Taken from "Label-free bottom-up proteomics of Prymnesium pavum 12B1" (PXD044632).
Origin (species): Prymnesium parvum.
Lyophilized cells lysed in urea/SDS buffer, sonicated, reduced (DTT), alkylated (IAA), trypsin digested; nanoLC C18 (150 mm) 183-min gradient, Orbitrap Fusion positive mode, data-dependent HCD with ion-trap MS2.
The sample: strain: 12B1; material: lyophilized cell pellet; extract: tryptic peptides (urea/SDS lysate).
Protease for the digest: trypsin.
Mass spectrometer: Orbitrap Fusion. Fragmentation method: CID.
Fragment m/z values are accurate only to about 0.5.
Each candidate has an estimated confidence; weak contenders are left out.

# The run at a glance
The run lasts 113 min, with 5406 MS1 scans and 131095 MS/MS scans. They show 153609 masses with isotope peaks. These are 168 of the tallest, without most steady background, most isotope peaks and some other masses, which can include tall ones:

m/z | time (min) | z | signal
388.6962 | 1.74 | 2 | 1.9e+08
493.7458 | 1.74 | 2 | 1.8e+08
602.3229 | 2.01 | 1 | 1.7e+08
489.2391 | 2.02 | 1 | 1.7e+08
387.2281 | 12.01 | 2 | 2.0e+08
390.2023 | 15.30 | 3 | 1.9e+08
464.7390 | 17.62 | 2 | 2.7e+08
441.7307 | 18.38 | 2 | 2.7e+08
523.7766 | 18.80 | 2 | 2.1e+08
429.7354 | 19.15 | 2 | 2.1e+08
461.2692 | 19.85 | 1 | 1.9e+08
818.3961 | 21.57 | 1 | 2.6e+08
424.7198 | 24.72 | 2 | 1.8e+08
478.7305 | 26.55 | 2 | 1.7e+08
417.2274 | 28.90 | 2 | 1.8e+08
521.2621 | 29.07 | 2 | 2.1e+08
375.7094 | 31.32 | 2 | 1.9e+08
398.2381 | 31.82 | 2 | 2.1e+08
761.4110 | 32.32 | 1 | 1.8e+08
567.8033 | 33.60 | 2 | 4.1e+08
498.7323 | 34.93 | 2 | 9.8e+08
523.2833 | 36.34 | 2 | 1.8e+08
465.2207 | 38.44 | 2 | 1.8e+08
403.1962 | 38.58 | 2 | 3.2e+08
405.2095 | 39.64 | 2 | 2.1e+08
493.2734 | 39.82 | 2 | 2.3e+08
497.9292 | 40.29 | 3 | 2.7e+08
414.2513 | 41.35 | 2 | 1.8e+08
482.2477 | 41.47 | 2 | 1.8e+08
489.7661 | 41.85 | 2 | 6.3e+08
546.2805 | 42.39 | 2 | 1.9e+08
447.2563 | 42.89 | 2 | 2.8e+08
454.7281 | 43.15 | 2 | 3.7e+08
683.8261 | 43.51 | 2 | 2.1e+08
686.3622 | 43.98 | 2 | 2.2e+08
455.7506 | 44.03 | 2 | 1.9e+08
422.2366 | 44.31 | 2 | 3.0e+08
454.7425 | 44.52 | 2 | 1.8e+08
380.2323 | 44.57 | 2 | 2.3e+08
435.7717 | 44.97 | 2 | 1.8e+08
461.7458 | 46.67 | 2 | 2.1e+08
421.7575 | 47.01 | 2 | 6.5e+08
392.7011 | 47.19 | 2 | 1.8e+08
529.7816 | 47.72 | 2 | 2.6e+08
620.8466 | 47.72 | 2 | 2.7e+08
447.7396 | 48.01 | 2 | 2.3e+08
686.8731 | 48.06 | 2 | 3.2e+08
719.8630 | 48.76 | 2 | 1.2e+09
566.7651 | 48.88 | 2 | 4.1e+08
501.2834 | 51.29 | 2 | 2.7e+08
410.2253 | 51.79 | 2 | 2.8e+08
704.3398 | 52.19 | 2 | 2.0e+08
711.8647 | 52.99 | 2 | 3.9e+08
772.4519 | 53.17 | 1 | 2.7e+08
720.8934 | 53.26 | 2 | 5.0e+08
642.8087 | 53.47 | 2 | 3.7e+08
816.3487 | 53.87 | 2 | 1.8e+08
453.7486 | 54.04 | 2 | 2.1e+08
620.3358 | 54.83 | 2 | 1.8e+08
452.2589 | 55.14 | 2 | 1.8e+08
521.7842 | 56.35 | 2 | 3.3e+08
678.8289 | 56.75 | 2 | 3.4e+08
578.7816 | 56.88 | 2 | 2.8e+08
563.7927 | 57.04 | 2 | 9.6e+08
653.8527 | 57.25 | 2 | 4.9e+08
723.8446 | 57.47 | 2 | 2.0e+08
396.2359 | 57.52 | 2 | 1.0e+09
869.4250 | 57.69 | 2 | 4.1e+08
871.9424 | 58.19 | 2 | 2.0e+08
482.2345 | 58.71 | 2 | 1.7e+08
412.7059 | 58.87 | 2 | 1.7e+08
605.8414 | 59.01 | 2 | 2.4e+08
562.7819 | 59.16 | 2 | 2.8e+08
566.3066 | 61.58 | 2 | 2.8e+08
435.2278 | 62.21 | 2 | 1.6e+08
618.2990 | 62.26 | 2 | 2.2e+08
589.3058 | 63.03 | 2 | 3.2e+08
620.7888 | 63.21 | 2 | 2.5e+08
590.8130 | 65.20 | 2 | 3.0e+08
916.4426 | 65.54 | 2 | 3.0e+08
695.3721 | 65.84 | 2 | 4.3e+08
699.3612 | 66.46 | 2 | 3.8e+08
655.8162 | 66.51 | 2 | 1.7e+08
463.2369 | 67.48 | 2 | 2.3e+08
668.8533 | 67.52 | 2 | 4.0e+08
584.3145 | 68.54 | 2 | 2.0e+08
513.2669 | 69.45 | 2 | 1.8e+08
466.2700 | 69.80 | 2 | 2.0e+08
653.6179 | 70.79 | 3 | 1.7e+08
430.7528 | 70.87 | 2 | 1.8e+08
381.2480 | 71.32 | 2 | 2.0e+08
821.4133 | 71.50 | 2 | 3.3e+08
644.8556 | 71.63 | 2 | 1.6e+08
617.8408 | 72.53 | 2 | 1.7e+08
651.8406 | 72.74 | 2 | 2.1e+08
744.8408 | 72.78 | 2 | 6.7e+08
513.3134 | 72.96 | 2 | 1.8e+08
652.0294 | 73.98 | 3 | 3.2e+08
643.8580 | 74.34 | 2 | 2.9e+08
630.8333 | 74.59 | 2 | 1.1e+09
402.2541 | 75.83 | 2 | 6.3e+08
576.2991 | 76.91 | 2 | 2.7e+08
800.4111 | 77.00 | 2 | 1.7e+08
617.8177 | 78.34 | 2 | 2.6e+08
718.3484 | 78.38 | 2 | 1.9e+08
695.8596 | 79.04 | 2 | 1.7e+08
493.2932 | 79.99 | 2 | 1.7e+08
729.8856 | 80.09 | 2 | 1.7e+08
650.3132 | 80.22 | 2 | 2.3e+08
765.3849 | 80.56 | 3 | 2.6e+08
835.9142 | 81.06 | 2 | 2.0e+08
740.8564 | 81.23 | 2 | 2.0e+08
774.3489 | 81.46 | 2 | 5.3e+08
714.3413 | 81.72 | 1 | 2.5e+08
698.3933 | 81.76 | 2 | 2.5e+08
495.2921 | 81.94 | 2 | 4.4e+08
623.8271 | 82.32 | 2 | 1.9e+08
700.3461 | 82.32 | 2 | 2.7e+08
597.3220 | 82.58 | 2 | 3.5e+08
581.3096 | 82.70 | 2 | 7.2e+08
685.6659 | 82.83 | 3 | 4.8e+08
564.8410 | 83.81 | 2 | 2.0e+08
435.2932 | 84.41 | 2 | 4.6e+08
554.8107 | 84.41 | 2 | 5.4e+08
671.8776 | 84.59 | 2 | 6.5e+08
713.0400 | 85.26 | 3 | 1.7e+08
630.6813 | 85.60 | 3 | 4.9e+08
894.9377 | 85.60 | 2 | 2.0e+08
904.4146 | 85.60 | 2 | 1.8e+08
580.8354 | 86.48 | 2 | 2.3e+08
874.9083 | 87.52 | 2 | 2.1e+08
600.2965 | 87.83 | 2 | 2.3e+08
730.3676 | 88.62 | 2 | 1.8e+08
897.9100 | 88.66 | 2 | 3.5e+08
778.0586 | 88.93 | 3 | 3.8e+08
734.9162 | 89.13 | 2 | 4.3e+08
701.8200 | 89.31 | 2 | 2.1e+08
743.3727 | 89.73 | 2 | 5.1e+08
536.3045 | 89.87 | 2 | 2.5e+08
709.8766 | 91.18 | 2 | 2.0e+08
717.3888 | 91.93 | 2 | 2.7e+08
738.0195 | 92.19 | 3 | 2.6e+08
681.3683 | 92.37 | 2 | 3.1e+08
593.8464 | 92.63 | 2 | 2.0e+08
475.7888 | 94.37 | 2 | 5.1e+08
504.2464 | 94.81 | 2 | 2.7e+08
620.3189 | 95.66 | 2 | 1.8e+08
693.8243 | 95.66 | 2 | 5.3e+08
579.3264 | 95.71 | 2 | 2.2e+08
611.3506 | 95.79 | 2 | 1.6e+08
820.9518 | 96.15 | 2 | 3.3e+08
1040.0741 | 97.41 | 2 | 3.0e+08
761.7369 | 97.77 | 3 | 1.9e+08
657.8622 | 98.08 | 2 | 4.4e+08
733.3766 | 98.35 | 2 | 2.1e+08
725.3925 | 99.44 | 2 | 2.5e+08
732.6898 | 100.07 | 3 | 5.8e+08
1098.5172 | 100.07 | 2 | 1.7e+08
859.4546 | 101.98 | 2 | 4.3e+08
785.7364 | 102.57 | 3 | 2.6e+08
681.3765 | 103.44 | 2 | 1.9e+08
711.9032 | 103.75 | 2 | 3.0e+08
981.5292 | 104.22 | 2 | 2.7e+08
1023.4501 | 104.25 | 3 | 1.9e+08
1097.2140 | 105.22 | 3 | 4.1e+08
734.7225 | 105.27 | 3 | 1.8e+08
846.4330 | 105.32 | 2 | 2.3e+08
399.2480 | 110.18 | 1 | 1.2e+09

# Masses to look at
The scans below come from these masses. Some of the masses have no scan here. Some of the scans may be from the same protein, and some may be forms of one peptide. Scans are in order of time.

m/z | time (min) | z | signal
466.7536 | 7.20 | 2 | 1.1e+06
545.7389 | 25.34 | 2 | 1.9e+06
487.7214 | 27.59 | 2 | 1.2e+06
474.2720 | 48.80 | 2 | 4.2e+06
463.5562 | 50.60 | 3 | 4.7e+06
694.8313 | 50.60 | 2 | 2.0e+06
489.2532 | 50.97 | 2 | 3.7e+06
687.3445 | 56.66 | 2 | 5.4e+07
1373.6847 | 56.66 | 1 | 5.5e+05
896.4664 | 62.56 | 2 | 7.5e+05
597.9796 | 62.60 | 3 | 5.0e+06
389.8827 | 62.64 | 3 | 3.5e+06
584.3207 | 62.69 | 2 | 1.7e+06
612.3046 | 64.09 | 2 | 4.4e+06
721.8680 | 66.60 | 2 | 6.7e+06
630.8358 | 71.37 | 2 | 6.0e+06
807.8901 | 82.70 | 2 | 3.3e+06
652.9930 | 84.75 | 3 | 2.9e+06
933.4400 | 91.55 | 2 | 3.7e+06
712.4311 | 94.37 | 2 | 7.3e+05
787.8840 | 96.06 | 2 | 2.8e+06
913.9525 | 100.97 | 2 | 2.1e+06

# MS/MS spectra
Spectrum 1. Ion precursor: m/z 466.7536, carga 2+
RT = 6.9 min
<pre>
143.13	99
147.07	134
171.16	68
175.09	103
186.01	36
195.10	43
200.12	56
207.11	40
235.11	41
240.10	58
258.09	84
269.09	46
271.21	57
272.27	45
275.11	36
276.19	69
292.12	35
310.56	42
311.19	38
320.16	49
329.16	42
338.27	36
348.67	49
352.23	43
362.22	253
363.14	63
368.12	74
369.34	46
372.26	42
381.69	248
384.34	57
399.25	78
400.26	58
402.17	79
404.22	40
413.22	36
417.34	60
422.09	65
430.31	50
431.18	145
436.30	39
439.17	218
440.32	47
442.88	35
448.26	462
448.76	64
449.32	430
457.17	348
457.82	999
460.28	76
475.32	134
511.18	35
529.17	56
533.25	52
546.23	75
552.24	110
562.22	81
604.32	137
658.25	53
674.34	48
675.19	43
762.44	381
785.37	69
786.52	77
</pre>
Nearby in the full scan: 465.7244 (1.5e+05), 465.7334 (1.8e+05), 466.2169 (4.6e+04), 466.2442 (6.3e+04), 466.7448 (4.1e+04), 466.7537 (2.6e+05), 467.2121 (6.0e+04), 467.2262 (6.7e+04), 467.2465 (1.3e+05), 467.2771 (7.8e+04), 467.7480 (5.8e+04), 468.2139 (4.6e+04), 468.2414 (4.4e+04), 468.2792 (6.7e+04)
Marked peaks: 147.07 (y1), 275.11 (y2), 475.32 (y4), 604.32 (y5), 762.44 (y7), 381.69 (y7(2+)), 171.16 (b2), 258.09 (b3), 658.25 (b7), 786.52 (b8), 240.10 (b3-H2O), 311.19 (b4-H2O), 143.13 (a2), 457.82 (prec-H2O(2+))
Candidate sequences:
- GLSAEEAKK (0.80)
- other (0.20)

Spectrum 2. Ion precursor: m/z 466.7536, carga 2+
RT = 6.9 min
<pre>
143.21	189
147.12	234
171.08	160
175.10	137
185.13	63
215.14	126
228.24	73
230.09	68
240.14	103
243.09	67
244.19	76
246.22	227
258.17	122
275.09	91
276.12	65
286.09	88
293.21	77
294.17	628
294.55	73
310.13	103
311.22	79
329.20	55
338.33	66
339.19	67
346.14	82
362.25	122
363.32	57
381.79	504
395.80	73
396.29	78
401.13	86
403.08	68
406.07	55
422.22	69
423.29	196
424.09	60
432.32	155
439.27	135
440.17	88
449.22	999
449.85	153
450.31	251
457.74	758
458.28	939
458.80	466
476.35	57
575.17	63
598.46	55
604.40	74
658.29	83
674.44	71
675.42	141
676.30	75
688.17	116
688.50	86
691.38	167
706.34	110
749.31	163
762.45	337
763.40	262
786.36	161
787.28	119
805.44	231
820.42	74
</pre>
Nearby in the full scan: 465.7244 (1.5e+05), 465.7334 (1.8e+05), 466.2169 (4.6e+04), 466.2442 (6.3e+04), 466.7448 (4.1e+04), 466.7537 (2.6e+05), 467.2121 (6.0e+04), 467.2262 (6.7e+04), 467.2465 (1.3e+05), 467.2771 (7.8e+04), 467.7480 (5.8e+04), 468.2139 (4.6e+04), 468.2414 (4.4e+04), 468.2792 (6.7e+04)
Marked peaks: 147.12 (y1), 275.09 (y2), 346.14 (y3), 604.40 (y5), 675.42 (y6), 338.33 (y6(2+)), 762.45 (y7), 381.79 (y7(2+)), 171.08 (b2), 258.17 (b3), 658.29 (b7), 786.36 (b8), 240.14 (b3-H2O), 143.21 (a2), 230.09 (a3), 457.74 (prec-H2O(2+)), 676.30 (y6 M+1)
Candidate sequences:
- GLSAEEAKK (0.85)
- other (0.15)

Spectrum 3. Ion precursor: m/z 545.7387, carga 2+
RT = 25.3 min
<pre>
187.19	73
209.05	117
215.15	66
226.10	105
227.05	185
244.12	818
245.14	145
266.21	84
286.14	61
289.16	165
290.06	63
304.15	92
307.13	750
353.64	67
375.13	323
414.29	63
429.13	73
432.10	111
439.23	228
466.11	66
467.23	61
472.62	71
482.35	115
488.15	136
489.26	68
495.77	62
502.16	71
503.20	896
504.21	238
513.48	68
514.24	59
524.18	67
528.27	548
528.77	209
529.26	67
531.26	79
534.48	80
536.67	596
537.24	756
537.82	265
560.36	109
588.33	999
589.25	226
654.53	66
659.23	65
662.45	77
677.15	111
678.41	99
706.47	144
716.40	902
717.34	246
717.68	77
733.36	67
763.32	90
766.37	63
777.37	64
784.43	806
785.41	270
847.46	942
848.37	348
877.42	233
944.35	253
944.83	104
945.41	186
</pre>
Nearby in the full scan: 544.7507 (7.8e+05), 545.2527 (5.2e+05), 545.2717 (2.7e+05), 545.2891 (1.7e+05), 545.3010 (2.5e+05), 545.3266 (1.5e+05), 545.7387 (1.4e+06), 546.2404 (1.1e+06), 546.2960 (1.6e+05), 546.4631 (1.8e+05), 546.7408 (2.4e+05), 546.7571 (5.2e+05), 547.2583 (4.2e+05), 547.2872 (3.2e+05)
Marked peaks: 307.13 (y2), 503.20 (y4), 659.23 (y5), 716.40 (y6), 847.46 (y7), 244.12 (b2), 375.13 (b3), 432.10 (b4), 588.33 (b5), 784.43 (b7), 944.35 (b8), 289.16 (y2-H2O), 226.10 (b2-H2O), 227.05 (b2-NH3), 414.29 (b4-H2O), 766.37 (b7-H2O), 536.67 (prec-H2O(2+)), 504.21 (y4 M+1), 589.25 (b5 M+1), 717.34 (y6 M+1), 785.41 (b7 M+1), 848.37 (y7 M+1)
Candidate sequences:
- DQMGRPVC(cam)Q (0.99)

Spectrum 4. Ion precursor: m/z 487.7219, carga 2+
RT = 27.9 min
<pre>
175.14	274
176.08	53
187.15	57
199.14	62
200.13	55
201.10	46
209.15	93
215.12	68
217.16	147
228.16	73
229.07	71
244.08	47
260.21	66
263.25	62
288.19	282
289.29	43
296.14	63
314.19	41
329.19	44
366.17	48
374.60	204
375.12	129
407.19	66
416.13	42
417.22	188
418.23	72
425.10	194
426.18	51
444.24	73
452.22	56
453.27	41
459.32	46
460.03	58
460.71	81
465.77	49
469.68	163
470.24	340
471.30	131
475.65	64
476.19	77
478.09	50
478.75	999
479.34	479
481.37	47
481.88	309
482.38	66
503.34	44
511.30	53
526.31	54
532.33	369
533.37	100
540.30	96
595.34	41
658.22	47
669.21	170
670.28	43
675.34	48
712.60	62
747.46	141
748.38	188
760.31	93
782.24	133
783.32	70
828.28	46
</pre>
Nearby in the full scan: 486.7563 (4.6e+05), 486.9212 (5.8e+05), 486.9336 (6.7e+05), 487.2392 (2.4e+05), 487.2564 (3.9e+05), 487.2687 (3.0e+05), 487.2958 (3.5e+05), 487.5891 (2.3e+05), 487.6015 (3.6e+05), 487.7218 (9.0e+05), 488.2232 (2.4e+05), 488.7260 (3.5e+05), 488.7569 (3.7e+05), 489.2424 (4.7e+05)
Marked peaks: 175.14 (y1), 288.19 (y2), 417.22 (y3), 532.33 (y4), 748.38 (y6), 314.19 (b3), 209.15 (b2-H2O), 296.14 (b3-H2O), 425.10 (b4-H2O), 540.30 (b5-H2O), 669.21 (b6-H2O), 199.14 (a2), 478.75 (prec-H2O(2+)), 418.23 (y3 M+1), 426.18 (b4-H2O M+1), 533.37 (y4 M+1), 670.28 (b6-H2O M+1)
Candidate sequences:
- EPSEDELR (0.95)

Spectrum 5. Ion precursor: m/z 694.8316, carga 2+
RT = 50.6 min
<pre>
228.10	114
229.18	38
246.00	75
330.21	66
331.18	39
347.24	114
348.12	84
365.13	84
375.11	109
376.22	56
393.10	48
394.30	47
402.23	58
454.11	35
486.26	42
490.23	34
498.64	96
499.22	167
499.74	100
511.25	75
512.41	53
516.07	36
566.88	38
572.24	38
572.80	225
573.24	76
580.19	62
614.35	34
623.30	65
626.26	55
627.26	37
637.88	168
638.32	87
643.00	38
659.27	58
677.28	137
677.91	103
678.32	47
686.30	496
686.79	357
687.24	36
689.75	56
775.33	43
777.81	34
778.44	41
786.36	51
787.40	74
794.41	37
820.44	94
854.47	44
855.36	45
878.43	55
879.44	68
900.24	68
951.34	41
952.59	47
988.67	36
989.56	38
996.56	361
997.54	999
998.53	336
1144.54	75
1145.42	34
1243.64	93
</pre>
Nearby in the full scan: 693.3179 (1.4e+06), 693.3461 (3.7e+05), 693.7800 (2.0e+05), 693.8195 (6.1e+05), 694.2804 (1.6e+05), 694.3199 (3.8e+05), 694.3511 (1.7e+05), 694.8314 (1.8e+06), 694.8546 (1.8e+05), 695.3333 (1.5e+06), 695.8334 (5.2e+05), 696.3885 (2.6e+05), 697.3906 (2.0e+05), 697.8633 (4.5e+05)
Marked peaks: 454.11 (y4), 511.25 (y5), 626.26 (y6), 786.36 (y7), 996.56 (y9), 499.22 (y9(2+)), 393.10 (b4), 490.23 (b5), 878.43 (b8), 375.11 (b4-H2O), 228.10 (b3-H2O or y2-H2O), 365.13 (a4 or y3-H2O), 686.79 (prec-NH3(2+))
Candidate sequences:
- SGTFPLC(cam)DGAHVK (0.99)

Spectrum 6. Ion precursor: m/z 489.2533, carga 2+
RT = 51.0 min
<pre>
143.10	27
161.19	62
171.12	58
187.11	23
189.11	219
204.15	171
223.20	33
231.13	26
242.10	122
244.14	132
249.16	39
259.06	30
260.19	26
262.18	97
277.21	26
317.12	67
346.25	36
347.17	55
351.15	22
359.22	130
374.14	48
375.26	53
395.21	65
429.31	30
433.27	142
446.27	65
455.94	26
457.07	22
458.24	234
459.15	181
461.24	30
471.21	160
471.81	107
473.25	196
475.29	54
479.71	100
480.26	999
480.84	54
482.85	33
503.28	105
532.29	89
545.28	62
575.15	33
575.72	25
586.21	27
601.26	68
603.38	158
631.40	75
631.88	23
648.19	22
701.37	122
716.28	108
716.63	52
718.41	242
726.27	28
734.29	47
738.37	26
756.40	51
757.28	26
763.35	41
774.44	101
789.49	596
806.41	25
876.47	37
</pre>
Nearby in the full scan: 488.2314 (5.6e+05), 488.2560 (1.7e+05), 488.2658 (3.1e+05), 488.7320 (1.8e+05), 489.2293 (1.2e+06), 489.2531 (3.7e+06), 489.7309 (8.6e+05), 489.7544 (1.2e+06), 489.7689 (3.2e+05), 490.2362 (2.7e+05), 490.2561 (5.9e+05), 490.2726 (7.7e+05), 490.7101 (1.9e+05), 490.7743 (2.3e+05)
Marked peaks: 204.15 (y2), 503.28 (y4), 631.40 (y5), 718.41 (y6), 789.49 (y7), 395.21 (y7(2+)), 876.47 (y8), 189.11 (b2), 260.19 (b3), 347.17 (b4), 475.29 (b5), 774.44 (b7), 187.11 (y2-NH3), 701.37 (y6-NH3), 171.12 (b2-H2O), 242.10 (b3-H2O), 458.24 (b5-NH3), 756.40 (b7-H2O), 161.19 (a2), 480.26 (prec-H2O(2+))
Candidate sequences:
- TSASQWLGK (0.99)

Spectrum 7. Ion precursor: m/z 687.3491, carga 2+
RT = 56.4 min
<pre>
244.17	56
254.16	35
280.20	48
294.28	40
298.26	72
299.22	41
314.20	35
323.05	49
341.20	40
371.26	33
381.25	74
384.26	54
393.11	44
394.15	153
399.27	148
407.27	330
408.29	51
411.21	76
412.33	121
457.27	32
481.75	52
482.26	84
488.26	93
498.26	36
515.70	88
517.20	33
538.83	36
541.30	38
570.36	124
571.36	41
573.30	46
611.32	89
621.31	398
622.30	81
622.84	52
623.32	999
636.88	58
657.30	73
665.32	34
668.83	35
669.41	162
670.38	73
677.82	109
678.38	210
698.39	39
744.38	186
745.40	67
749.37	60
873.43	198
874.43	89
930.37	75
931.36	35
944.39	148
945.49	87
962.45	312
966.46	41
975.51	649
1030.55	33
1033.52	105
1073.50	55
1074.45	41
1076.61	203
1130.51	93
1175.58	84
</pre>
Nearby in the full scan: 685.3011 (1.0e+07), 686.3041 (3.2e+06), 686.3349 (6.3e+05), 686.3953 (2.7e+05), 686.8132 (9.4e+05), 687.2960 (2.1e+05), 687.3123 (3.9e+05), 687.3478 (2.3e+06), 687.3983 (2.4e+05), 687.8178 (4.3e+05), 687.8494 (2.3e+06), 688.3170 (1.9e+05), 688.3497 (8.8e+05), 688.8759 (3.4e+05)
Marked peaks: 517.20 (y5), 749.37 (y7), 975.51 (y9), 488.26 (y9(2+)), 1076.61 (y10), 538.83 (y10(2+)), 1175.58 (y11), 636.88 (y12(2+)), 298.26 (b3), 399.27 (b4), 280.20 (b3-H2O), 381.25 (b4-H2O), 371.26 (a4), 678.38 (prec-H2O(2+))
Candidate sequences:
- TPVTPEMTAAVEK (0.99)

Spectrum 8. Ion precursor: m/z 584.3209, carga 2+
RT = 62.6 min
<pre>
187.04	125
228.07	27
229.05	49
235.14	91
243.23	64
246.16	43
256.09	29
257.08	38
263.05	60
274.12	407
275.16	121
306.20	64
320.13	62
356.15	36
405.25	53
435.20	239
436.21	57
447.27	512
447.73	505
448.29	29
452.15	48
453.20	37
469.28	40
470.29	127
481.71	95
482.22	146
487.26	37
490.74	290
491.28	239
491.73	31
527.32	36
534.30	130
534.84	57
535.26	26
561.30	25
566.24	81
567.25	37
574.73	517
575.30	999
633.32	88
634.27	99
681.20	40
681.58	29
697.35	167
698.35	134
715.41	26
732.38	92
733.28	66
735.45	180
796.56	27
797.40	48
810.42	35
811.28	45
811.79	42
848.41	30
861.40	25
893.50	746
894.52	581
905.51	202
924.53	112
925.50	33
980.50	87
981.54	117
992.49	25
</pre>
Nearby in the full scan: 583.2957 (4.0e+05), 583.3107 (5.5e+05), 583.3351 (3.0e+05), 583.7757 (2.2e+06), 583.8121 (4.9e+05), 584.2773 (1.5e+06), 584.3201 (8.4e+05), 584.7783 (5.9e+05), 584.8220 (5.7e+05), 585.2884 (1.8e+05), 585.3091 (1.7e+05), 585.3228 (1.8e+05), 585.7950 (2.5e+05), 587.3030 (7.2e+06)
Marked peaks: 275.16 (y2), 487.26 (y4), 634.27 (y5), 735.45 (y6), 848.41 (y7), 905.51 (y8), 534.84 (y9(2+)), 263.05 (b2), 320.13 (b3), 534.30 (b5), 893.50 (b8), 469.28 (y4-H2O), 470.29 (y4-NH3), 235.14 (a2), 405.25 (a4), 575.30 (prec-H2O(2+))
Candidate sequences:
- VYGITFPDKK (0.99)

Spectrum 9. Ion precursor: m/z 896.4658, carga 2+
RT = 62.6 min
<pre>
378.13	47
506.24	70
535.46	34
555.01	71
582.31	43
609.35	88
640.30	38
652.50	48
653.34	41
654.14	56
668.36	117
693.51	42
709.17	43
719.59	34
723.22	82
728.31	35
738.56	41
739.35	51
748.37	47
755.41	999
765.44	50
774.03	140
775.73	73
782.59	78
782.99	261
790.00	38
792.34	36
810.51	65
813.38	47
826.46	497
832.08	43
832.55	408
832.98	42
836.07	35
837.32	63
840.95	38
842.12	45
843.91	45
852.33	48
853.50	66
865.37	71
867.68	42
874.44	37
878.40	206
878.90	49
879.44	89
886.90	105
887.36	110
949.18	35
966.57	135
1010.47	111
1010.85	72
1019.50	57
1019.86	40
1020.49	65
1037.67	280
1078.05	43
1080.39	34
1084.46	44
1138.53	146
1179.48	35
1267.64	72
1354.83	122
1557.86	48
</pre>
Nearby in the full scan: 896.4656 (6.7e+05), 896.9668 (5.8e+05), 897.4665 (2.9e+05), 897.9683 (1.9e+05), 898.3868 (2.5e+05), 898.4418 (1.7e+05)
Marked peaks: 755.41 (y7), 826.46 (y8), 1010.47 (y10), 1138.53 (y11), 1267.64 (y12), 1354.83 (y13), 782.99 (y15(2+)), 782.59 (b7), 966.57 (b9), 1037.67 (b10), 640.30 (y6-H2O), 774.03 (y15-H2O(2+)), 765.44 (b7-NH3), 878.40 (b8-NH3), 1019.50 (b10-H2O), 1020.49 (b10-NH3), 887.36 (prec-H2O(2+))
Candidate sequences:
- LNPLSEQLAAPSATHSR (0.99)

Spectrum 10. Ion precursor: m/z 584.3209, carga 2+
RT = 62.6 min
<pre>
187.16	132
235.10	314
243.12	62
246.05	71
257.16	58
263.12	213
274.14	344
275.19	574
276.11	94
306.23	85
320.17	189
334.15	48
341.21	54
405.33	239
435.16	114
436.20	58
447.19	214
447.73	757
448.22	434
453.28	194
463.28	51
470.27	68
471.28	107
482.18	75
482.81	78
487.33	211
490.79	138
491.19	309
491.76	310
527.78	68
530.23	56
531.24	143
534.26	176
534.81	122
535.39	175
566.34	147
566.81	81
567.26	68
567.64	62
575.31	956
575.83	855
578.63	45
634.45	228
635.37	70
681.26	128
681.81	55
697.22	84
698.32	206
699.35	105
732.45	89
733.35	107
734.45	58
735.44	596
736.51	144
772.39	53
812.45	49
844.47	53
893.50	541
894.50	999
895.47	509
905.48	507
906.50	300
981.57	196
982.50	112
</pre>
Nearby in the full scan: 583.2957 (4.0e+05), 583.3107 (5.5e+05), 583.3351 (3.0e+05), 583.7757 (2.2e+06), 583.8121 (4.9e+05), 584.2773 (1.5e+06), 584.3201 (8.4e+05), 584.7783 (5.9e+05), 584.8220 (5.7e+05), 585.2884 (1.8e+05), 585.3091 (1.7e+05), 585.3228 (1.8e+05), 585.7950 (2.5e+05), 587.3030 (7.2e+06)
The same precursor as scan 8 and at about the same time. Recurring here: scan 8's b5, b8, y2, y4, y5, y6, y8 and y9(2+).
Marked peaks: 275.19 (y2), 487.33 (y4), 634.45 (y5), 735.44 (y6), 905.48 (y8), 453.28 (y8(2+)), 534.81 (y9(2+)), 263.12 (b2), 320.17 (b3), 534.26 (b5), 681.26 (b6), 893.50 (b8), 257.16 (y2-H2O), 470.27 (y4-NH3), 235.10 (a2), 405.33 (a4), 575.31 (prec-H2O(2+)), 635.37 (y5 M+1), 736.51 (y6 M+1), 906.50 (y8 M+1)
Candidate sequences:
- VYGITFPDKK (0.99)

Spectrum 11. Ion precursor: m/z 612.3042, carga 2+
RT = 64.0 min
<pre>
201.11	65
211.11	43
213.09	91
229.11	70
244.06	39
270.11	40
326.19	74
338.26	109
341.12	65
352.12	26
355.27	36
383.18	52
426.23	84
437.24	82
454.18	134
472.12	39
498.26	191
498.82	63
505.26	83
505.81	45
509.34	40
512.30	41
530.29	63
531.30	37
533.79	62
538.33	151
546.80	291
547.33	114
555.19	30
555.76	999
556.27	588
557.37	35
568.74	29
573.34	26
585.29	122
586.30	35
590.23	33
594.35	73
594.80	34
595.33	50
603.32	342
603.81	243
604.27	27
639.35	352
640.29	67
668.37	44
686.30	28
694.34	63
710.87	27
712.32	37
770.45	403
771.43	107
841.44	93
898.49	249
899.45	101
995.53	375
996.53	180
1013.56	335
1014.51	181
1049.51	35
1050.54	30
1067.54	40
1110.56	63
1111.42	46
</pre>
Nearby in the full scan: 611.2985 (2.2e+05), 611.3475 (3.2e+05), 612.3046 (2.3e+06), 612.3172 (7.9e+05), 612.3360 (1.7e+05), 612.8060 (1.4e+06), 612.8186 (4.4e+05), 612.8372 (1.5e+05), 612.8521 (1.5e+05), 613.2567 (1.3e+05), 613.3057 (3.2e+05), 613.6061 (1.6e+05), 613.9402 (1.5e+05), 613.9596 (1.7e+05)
Marked peaks: 338.26 (y2), 437.24 (y3), 538.33 (y4), 639.35 (y5), 770.45 (y6), 841.44 (y7), 898.49 (y8), 1013.56 (y9), 1110.56 (y10), 555.76 (y10(2+)), 211.11 (b2), 326.19 (b3), 383.18 (b4), 454.18 (b5), 585.29 (b6), 686.30 (b7), 1049.51 (b10), 498.26 (y9-H2O(2+)), 546.80 (y10-H2O(2+)), 668.37 (b7-H2O), 355.27 (a4), 426.23 (a5), 603.32 (prec-H2O(2+)), 586.30 (b6 M+1), 640.29 (y5 M+1), 771.43 (y6 M+1), 899.45 (y8 M+1), 1014.51 (y9 M+1), 1111.42 (y10 M+1)
Candidate sequences:
- LPDGAMTTVYR (0.99)

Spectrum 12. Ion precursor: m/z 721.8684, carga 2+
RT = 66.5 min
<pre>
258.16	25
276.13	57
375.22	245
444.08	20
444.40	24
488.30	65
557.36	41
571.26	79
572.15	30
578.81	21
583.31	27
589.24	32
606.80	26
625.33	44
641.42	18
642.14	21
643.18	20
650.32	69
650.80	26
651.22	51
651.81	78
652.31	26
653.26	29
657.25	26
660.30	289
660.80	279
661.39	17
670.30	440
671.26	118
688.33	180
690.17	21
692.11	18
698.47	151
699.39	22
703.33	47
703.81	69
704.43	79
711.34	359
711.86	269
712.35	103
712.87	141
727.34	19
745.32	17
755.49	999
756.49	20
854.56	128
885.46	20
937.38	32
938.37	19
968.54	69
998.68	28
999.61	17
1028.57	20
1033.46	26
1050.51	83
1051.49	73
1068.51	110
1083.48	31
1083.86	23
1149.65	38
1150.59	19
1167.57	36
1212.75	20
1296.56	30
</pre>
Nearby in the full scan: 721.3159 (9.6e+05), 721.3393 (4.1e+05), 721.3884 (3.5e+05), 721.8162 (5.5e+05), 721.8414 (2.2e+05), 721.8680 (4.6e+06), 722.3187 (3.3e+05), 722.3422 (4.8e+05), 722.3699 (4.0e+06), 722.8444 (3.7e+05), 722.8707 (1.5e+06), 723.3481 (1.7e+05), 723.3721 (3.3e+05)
Marked peaks: 276.13 (y2), 375.22 (y3), 488.30 (y4), 698.47 (y6), 755.49 (y7), 854.56 (y8), 968.54 (y9), 1212.75 (y11), 606.80 (y11(2+)), 589.24 (b5), 688.33 (b6), 745.32 (b7), 1068.51 (b10), 1167.57 (b11), 1296.56 (b12), 258.16 (y2-H2O), 583.31 (y5-H2O), 571.26 (b5-H2O), 670.30 (b6-H2O), 727.34 (b7-H2O), 937.38 (b9-H2O), 1050.51 (b10-H2O), 1149.65 (b11-H2O), 660.30 (a6), 699.39 (y6 M+1), 756.49 (y7 M+1)
Candidate sequences:
- ETEDNVGPLIVEK (0.99)

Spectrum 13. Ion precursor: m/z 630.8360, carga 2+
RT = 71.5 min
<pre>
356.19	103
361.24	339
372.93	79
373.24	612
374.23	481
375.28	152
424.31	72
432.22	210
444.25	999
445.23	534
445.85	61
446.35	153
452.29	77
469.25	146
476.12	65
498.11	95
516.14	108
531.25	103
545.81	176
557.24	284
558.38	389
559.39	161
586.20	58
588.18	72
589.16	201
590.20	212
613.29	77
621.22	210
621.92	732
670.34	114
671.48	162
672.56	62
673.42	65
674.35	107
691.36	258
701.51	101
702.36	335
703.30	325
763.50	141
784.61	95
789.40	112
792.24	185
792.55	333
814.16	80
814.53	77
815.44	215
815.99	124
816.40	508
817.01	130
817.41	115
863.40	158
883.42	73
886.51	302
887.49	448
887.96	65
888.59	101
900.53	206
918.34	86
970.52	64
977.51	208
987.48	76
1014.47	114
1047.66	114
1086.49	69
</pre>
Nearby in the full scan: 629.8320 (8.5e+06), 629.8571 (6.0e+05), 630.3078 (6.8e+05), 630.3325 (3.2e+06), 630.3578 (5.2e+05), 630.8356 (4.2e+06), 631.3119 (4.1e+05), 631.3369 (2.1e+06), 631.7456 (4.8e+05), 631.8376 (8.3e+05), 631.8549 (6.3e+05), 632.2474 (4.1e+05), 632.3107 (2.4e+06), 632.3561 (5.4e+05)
Marked peaks: 361.24 (y3), 432.22 (y4), 531.25 (y5), 691.36 (y6), 792.55 (y7), 863.40 (y8), 977.51 (y9), 545.81 (y10(2+)), 469.25 (b5), 900.53 (b9), 987.48 (b10), 1086.49 (b11), 673.42 (y6-H2O), 674.35 (y6-NH3), 452.29 (b5-NH3), 883.42 (b9-NH3), 970.52 (b10-NH3), 621.92 (prec-H2O(2+))
Candidate sequences:
- GLLNATC(cam)VASVR (0.99)

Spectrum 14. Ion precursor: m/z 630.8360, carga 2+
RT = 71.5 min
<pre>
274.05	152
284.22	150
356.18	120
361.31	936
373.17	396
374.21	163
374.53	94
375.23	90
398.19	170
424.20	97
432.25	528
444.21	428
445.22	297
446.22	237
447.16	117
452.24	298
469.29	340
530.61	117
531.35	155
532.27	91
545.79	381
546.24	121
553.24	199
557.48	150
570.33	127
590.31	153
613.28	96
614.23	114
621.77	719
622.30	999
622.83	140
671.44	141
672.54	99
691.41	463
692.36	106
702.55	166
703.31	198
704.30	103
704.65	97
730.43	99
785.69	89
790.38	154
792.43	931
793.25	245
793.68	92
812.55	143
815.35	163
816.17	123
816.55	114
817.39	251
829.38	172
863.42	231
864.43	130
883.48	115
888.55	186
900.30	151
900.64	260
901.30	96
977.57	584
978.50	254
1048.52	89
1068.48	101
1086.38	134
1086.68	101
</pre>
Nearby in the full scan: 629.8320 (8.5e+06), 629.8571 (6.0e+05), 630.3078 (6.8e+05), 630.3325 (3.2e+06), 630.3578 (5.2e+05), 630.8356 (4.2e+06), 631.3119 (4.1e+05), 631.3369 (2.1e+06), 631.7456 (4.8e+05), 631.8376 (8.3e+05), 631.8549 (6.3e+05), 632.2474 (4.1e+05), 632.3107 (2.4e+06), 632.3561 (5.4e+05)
The same precursor as scan 13 and at about the same time. The peaks in common include scan 13's y3, y4, y5, y6, y7, y8, y9 and y10(2+).
Marked peaks: 274.05 (y2), 361.31 (y3), 432.25 (y4), 531.35 (y5), 691.41 (y6), 792.43 (y7), 863.42 (y8), 977.57 (y9), 545.79 (y10(2+)), 284.22 (b3), 398.19 (b4), 469.29 (b5), 570.33 (b6), 730.43 (b7), 829.38 (b8), 900.64 (b9), 1086.38 (b11), 452.24 (b5-NH3), 553.24 (b6-NH3), 883.48 (b9-NH3), 1068.48 (b11-H2O), 622.30 (prec-H2O(2+)), 692.36 (y6 M+1), 793.25 (y7 M+1), 864.43 (y8 M+1), 978.50 (y9 M+1)
Candidate sequences:
- GLLNATC(cam)VASVR (0.99)

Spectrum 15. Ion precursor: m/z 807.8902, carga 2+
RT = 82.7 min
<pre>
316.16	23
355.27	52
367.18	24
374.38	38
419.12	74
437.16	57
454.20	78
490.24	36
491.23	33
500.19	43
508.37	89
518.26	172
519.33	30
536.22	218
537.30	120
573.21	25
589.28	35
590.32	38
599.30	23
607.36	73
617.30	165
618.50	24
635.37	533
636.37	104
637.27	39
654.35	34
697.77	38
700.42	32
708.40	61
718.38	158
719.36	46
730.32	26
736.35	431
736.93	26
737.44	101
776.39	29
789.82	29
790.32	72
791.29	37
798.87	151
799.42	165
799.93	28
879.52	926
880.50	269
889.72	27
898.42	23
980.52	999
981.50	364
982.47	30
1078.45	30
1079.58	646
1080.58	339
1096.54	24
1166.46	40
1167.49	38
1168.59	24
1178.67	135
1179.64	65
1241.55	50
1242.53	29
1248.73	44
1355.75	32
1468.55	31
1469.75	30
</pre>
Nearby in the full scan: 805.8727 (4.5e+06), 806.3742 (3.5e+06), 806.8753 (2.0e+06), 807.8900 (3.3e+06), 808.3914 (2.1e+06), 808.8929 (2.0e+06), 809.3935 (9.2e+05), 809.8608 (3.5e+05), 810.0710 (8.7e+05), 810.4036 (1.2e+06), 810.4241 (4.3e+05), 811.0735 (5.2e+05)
Marked peaks: 374.38 (y3), 537.30 (y4), 879.52 (y7), 980.52 (y8), 1079.58 (y9), 1178.67 (y10), 654.35 (y11(2+)), 437.16 (b4), 536.22 (b5), 635.37 (b6), 736.35 (b7), 1078.45 (b10), 1241.55 (b11), 1355.75 (b12), 419.12 (b4-H2O), 518.26 (b5-H2O), 617.30 (b6-H2O), 718.38 (b7-H2O), 508.37 (a5), 607.36 (a6), 708.40 (a7), 798.87 (prec-H2O(2+)), 618.50 (b6-H2O M+1), 636.37 (b6 M+1), 719.36 (b7-H2O M+1), 880.50 (y7 M+1), 981.50 (y8 M+1), 1080.58 (y9 M+1), 1179.64 (y10 M+1), 1242.53 (b11 M+1)
Candidate sequences:
- GYSEVVTPNMYNLK (0.99)

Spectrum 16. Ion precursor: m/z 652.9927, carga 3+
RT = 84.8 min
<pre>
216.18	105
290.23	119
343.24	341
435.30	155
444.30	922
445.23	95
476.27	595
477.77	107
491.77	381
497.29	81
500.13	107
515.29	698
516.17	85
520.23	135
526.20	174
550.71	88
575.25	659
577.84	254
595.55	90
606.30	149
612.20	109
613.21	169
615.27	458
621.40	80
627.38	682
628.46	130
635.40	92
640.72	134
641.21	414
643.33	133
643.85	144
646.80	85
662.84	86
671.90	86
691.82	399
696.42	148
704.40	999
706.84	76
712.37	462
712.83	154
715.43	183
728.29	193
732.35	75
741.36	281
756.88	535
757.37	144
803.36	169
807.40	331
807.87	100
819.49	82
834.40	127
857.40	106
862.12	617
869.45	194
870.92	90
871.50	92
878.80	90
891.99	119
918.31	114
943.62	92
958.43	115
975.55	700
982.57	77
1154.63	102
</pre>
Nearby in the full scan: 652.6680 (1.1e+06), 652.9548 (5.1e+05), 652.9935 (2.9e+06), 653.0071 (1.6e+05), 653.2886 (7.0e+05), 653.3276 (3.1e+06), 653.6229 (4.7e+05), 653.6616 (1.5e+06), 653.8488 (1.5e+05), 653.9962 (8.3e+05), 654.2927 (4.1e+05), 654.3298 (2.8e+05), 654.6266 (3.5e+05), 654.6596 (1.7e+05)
Marked peaks: 290.23 (y2), 476.27 (y3), 575.25 (y4), 704.40 (y5), 803.36 (y6), 918.31 (y7), 975.55 (y8), 869.45 (b8), 435.30 (b8(2+)), 982.57 (b9), 491.77 (b9(2+)), 520.23 (b10(2+)), 1154.63 (b11), 577.84 (b11(2+)), 627.38 (b12(2+)), 691.82 (b13(2+)), 834.40 (b15(2+)), 891.99 (b16(2+)), 958.43 (y8-NH3), 732.35 (b14-H2O(2+)), 741.36 (b14(2+) or y13-H2O(2+))
Candidate sequences:
- LSTRPENALGDVEVWDR (0.99)

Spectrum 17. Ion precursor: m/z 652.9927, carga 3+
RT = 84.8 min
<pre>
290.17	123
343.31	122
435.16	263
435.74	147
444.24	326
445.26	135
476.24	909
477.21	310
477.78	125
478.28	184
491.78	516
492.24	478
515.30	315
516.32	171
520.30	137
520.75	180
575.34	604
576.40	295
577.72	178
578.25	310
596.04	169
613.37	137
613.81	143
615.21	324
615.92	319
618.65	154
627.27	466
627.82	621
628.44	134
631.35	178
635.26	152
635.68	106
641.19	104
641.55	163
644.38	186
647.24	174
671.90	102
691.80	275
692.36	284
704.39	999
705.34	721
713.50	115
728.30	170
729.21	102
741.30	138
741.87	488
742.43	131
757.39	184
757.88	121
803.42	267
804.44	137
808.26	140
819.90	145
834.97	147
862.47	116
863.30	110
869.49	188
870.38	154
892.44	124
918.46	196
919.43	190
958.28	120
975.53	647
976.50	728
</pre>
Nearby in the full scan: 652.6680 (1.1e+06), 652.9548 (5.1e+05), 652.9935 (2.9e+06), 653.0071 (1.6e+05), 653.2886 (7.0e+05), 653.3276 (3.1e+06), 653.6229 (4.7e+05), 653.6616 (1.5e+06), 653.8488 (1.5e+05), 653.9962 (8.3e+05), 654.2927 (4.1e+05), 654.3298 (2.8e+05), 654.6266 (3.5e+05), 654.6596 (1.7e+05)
The same precursor as scan 16 and at about the same time. The peaks in common include scan 16's b13(2+), y2, y3, y4, y5, y6, y7 and y8.
Marked peaks: 290.17 (y2), 476.24 (y3), 575.34 (y4), 704.39 (y5), 803.42 (y6), 918.46 (y7), 975.53 (y8), 869.49 (b8), 491.78 (b9(2+)), 520.30 (b10(2+)), 578.25 (b11(2+)), 627.82 (b12(2+)), 691.80 (b13(2+)), 647.24 (prec-H2O(3+)), 477.21 (y3 M+1), 576.40 (y4 M+1), 804.44 (y6 M+1)
Candidate sequences:
- LSTRPENALGDVEVWDR (0.99)

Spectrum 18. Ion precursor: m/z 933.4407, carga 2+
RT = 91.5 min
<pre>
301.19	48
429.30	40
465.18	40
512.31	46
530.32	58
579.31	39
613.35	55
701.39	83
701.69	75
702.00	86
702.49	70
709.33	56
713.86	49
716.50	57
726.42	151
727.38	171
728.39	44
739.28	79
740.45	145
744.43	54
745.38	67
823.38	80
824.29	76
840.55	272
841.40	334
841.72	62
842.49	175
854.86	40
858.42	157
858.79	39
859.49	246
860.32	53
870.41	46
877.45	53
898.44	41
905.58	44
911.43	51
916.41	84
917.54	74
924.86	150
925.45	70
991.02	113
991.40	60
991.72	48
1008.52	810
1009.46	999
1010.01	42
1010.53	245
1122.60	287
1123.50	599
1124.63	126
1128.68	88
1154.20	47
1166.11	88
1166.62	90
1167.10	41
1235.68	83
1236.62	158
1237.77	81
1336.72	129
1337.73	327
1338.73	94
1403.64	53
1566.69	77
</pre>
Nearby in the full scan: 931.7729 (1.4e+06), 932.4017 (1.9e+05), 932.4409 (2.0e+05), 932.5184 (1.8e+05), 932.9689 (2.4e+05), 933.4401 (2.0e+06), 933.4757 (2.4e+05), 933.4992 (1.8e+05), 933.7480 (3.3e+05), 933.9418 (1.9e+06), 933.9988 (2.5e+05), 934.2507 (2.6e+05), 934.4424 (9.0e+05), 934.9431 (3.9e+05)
Marked peaks: 301.19 (y3), 739.28 (y7), 911.43 (y9), 1008.52 (y10), 1122.60 (y11), 1235.68 (y12), 1336.72 (y13), 530.32 (b5), 744.43 (b7), 858.42 (b8), 991.40 (y10-NH3), 512.31 (b5-H2O), 613.35 (b6-H2O), 726.42 (b7-H2O), 727.38 (b7-NH3), 840.55 (b8-H2O), 841.40 (b8-NH3), 1166.62 (b12-H2O), 716.50 (a7), 728.39 (b7-NH3 M+1)
Candidate sequences:
- TGQGWTLNPGDGAFYGPK (0.90)

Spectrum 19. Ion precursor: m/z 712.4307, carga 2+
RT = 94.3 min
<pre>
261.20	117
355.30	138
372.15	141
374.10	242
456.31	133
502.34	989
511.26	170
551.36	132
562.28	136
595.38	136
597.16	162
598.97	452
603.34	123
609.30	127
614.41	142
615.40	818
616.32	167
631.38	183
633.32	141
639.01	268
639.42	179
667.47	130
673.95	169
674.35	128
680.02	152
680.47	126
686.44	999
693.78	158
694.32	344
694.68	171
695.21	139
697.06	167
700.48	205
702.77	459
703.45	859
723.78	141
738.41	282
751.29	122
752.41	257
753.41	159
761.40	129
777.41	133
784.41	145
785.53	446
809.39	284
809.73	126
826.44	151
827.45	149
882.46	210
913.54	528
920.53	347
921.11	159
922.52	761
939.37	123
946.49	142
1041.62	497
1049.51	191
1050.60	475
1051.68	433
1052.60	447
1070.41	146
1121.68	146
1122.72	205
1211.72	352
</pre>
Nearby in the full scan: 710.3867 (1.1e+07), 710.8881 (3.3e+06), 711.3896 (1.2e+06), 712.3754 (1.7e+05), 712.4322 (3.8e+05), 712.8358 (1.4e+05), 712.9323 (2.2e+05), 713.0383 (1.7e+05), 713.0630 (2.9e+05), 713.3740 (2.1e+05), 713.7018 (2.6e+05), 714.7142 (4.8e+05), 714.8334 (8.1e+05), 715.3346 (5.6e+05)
Marked peaks: 261.20 (y2), 374.10 (y3), 502.34 (y5), 615.40 (y6), 686.44 (y7), 785.53 (y8), 913.54 (y9), 1041.62 (y10), 1211.72 (y12), 511.26 (b5), 639.42 (b6), 738.41 (b7), 809.39 (b8), 922.52 (b9), 1050.60 (b11), 355.30 (a4), 703.45 (prec-H2O(2+)), 616.32 (y6 M+1)
Candidate sequences:
- VLGLQQVAIGALNK (0.99)

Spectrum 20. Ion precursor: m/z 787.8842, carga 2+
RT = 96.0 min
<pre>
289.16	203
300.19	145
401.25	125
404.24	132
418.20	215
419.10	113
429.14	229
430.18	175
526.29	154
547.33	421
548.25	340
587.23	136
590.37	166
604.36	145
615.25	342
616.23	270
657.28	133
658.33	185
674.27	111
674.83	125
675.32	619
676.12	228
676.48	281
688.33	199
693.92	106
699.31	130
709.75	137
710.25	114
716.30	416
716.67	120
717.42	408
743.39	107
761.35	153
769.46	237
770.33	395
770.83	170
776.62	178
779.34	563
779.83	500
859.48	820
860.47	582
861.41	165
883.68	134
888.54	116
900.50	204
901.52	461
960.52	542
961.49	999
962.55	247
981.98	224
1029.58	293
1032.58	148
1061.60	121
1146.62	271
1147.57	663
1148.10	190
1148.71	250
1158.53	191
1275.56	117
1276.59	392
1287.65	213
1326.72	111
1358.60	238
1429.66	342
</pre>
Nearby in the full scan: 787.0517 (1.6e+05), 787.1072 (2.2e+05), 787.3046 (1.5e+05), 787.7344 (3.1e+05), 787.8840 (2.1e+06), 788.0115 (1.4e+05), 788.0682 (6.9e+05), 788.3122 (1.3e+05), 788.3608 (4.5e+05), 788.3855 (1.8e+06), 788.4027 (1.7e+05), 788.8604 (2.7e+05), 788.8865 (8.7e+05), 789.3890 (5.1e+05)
Marked peaks: 289.16 (y3), 418.20 (y4), 547.33 (y5), 675.32 (y6), 859.48 (y8), 960.52 (y9), 1146.62 (y10), 1275.56 (y11), 300.19 (b3), 429.14 (b4), 615.25 (b5), 716.30 (b6), 900.50 (b8), 658.33 (y6-NH3), 769.46 (b7-H2O), 587.23 (a5), 688.33 (a6), 401.25 (a4 or y4-NH3), 779.83 (prec-NH3(2+)), 860.47 (y8 M+1)
Candidate sequences:
- DLAEWTALQEEAAK (0.99)

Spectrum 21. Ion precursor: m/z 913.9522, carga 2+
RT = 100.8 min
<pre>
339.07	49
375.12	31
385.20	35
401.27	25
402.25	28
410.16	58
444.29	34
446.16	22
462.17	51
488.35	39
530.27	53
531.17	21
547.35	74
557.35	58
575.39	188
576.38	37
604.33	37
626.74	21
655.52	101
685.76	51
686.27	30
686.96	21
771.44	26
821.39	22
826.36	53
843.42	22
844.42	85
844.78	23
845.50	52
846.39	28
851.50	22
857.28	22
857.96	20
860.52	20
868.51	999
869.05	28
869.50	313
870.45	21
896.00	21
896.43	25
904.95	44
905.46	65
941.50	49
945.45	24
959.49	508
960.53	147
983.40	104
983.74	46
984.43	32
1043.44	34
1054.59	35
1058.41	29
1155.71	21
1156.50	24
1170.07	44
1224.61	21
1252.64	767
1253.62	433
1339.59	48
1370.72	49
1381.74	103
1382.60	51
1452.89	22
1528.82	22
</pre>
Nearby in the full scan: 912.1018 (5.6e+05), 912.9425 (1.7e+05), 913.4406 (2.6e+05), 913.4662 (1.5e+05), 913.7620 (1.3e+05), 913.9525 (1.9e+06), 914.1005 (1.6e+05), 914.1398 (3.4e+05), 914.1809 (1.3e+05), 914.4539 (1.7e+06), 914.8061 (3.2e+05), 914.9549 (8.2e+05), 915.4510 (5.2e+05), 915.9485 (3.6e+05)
Marked peaks: 375.12 (y3), 488.35 (y4), 771.44 (y6), 868.51 (y7), 983.40 (y8), 1054.59 (y9), 1155.71 (y10), 1252.64 (y11), 1381.74 (y12), 1528.82 (y13), 446.16 (b5), 575.39 (b6), 844.42 (b9), 959.49 (b10), 1339.59 (b13), 1452.89 (b14), 851.50 (y7-NH3), 557.35 (b6-H2O), 826.36 (b9-H2O), 941.50 (b10-H2O), 547.35 (a6), 904.95 (prec-H2O(2+)), 576.38 (b6 M+1), 960.53 (b10 M+1), 1253.62 (y11 M+1), 1382.60 (y12 M+1)
Candidate sequences:
- IGGAFEPTADPPWLAER (0.99)

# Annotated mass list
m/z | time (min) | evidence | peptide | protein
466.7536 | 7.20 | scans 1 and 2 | GLSAEEAKK | PSI-F (A0AB34K6P2)
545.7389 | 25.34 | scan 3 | DQMGRPVC(cam)Q | PSI-F (A0AB34K6P2)
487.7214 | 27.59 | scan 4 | EPSEDELR | PSI-F (A0AB34K6P2)
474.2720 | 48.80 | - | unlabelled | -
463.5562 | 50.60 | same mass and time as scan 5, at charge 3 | SGTFPLC(cam)DGAHVK | Iron-binding zinc finger CDGSH type domain-containing protein (A0AB34JVG3)
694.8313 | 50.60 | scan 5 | SGTFPLC(cam)DGAHVK | Iron-binding zinc finger CDGSH type domain-containing protein (A0AB34JVG3)
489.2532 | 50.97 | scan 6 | TSASQWLGK | Probable threonine--tRNA ligase, cytoplasmic (A0AB34IZL9)
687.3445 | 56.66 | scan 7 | TPVTPEMTAAVEK | Probable threonine--tRNA ligase, cytoplasmic (A0AB34IZL9)
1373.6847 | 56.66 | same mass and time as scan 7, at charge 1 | TPVTPEMTAAVEK | Probable threonine--tRNA ligase, cytoplasmic (A0AB34IZL9)
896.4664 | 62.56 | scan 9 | LNPLSEQLAAPSATHSR | Probable threonine--tRNA ligase, cytoplasmic (A0AB34IZL9)
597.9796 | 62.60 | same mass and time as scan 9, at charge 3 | LNPLSEQLAAPSATHSR | Probable threonine--tRNA ligase, cytoplasmic (A0AB34IZL9)
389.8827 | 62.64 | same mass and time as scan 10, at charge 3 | VYGITFPDKK | Probable threonine--tRNA ligase, cytoplasmic (A0AB34IZL9)
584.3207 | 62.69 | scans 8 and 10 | VYGITFPDKK | Probable threonine--tRNA ligase, cytoplasmic (A0AB34IZL9)
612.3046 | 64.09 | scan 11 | LPDGAMTTVYR | Probable threonine--tRNA ligase, cytoplasmic (A0AB34IZL9)
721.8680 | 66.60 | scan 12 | ETEDNVGPLIVEK | Iron-binding zinc finger CDGSH type domain-containing protein (A0AB34JVG3)
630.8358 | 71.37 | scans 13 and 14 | GLLNATC(cam)VASVR | Probable threonine--tRNA ligase, cytoplasmic (A0AB34IZL9)
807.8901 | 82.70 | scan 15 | GYSEVVTPNMYNLK | Probable threonine--tRNA ligase, cytoplasmic (A0AB34IZL9)
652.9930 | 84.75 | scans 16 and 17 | LSTRPENALGDVEVWDR | Probable threonine--tRNA ligase, cytoplasmic (A0AB34IZL9)
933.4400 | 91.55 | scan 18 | TGQGWTLNPGDGAFYGPK | Probable threonine--tRNA ligase, cytoplasmic (A0AB34IZL9)
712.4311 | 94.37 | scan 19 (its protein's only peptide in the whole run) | VLGLQQVAIGALNK | VOC domain-containing protein (A0AB34ITE6) (rests on one peptide)
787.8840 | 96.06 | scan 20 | DLAEWTALQEEAAK | Probable threonine--tRNA ligase, cytoplasmic (A0AB34IZL9)
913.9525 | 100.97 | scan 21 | IGGAFEPTADPPWLAER | Probable threonine--tRNA ligase, cytoplasmic (A0AB34IZL9)

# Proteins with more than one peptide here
- Scans 2, 3 and 4: 3 peptides of PSI-F (AB1Y20_010260, A0AB34K6P2). These scans cover residues 125-133, 150-157 and 170-178 of its 178 residues. Scan 1 may belong here too.
- Scans 5 and 12: 2 peptides of Iron-binding zinc finger CDGSH type domain-containing protein (AB1Y20_014871, A0AB34JVG3). These scans cover residues 70-82 and 86-98 of its 98 residues.
- Scans 6, 7, 8, 9, 10, 11, 13, 14, 15, 16, 17, 18, 20 and 21: 11 peptides of Probable threonine--tRNA ligase, cytoplasmic (AB1Y20_004623, A0AB34IZL9). These scans cover residues 18-34, 54-70, 121-132, 229-241, 281-291, 318-326, 335-358, 406-419, 536-552 and 568-585 of its 762 residues.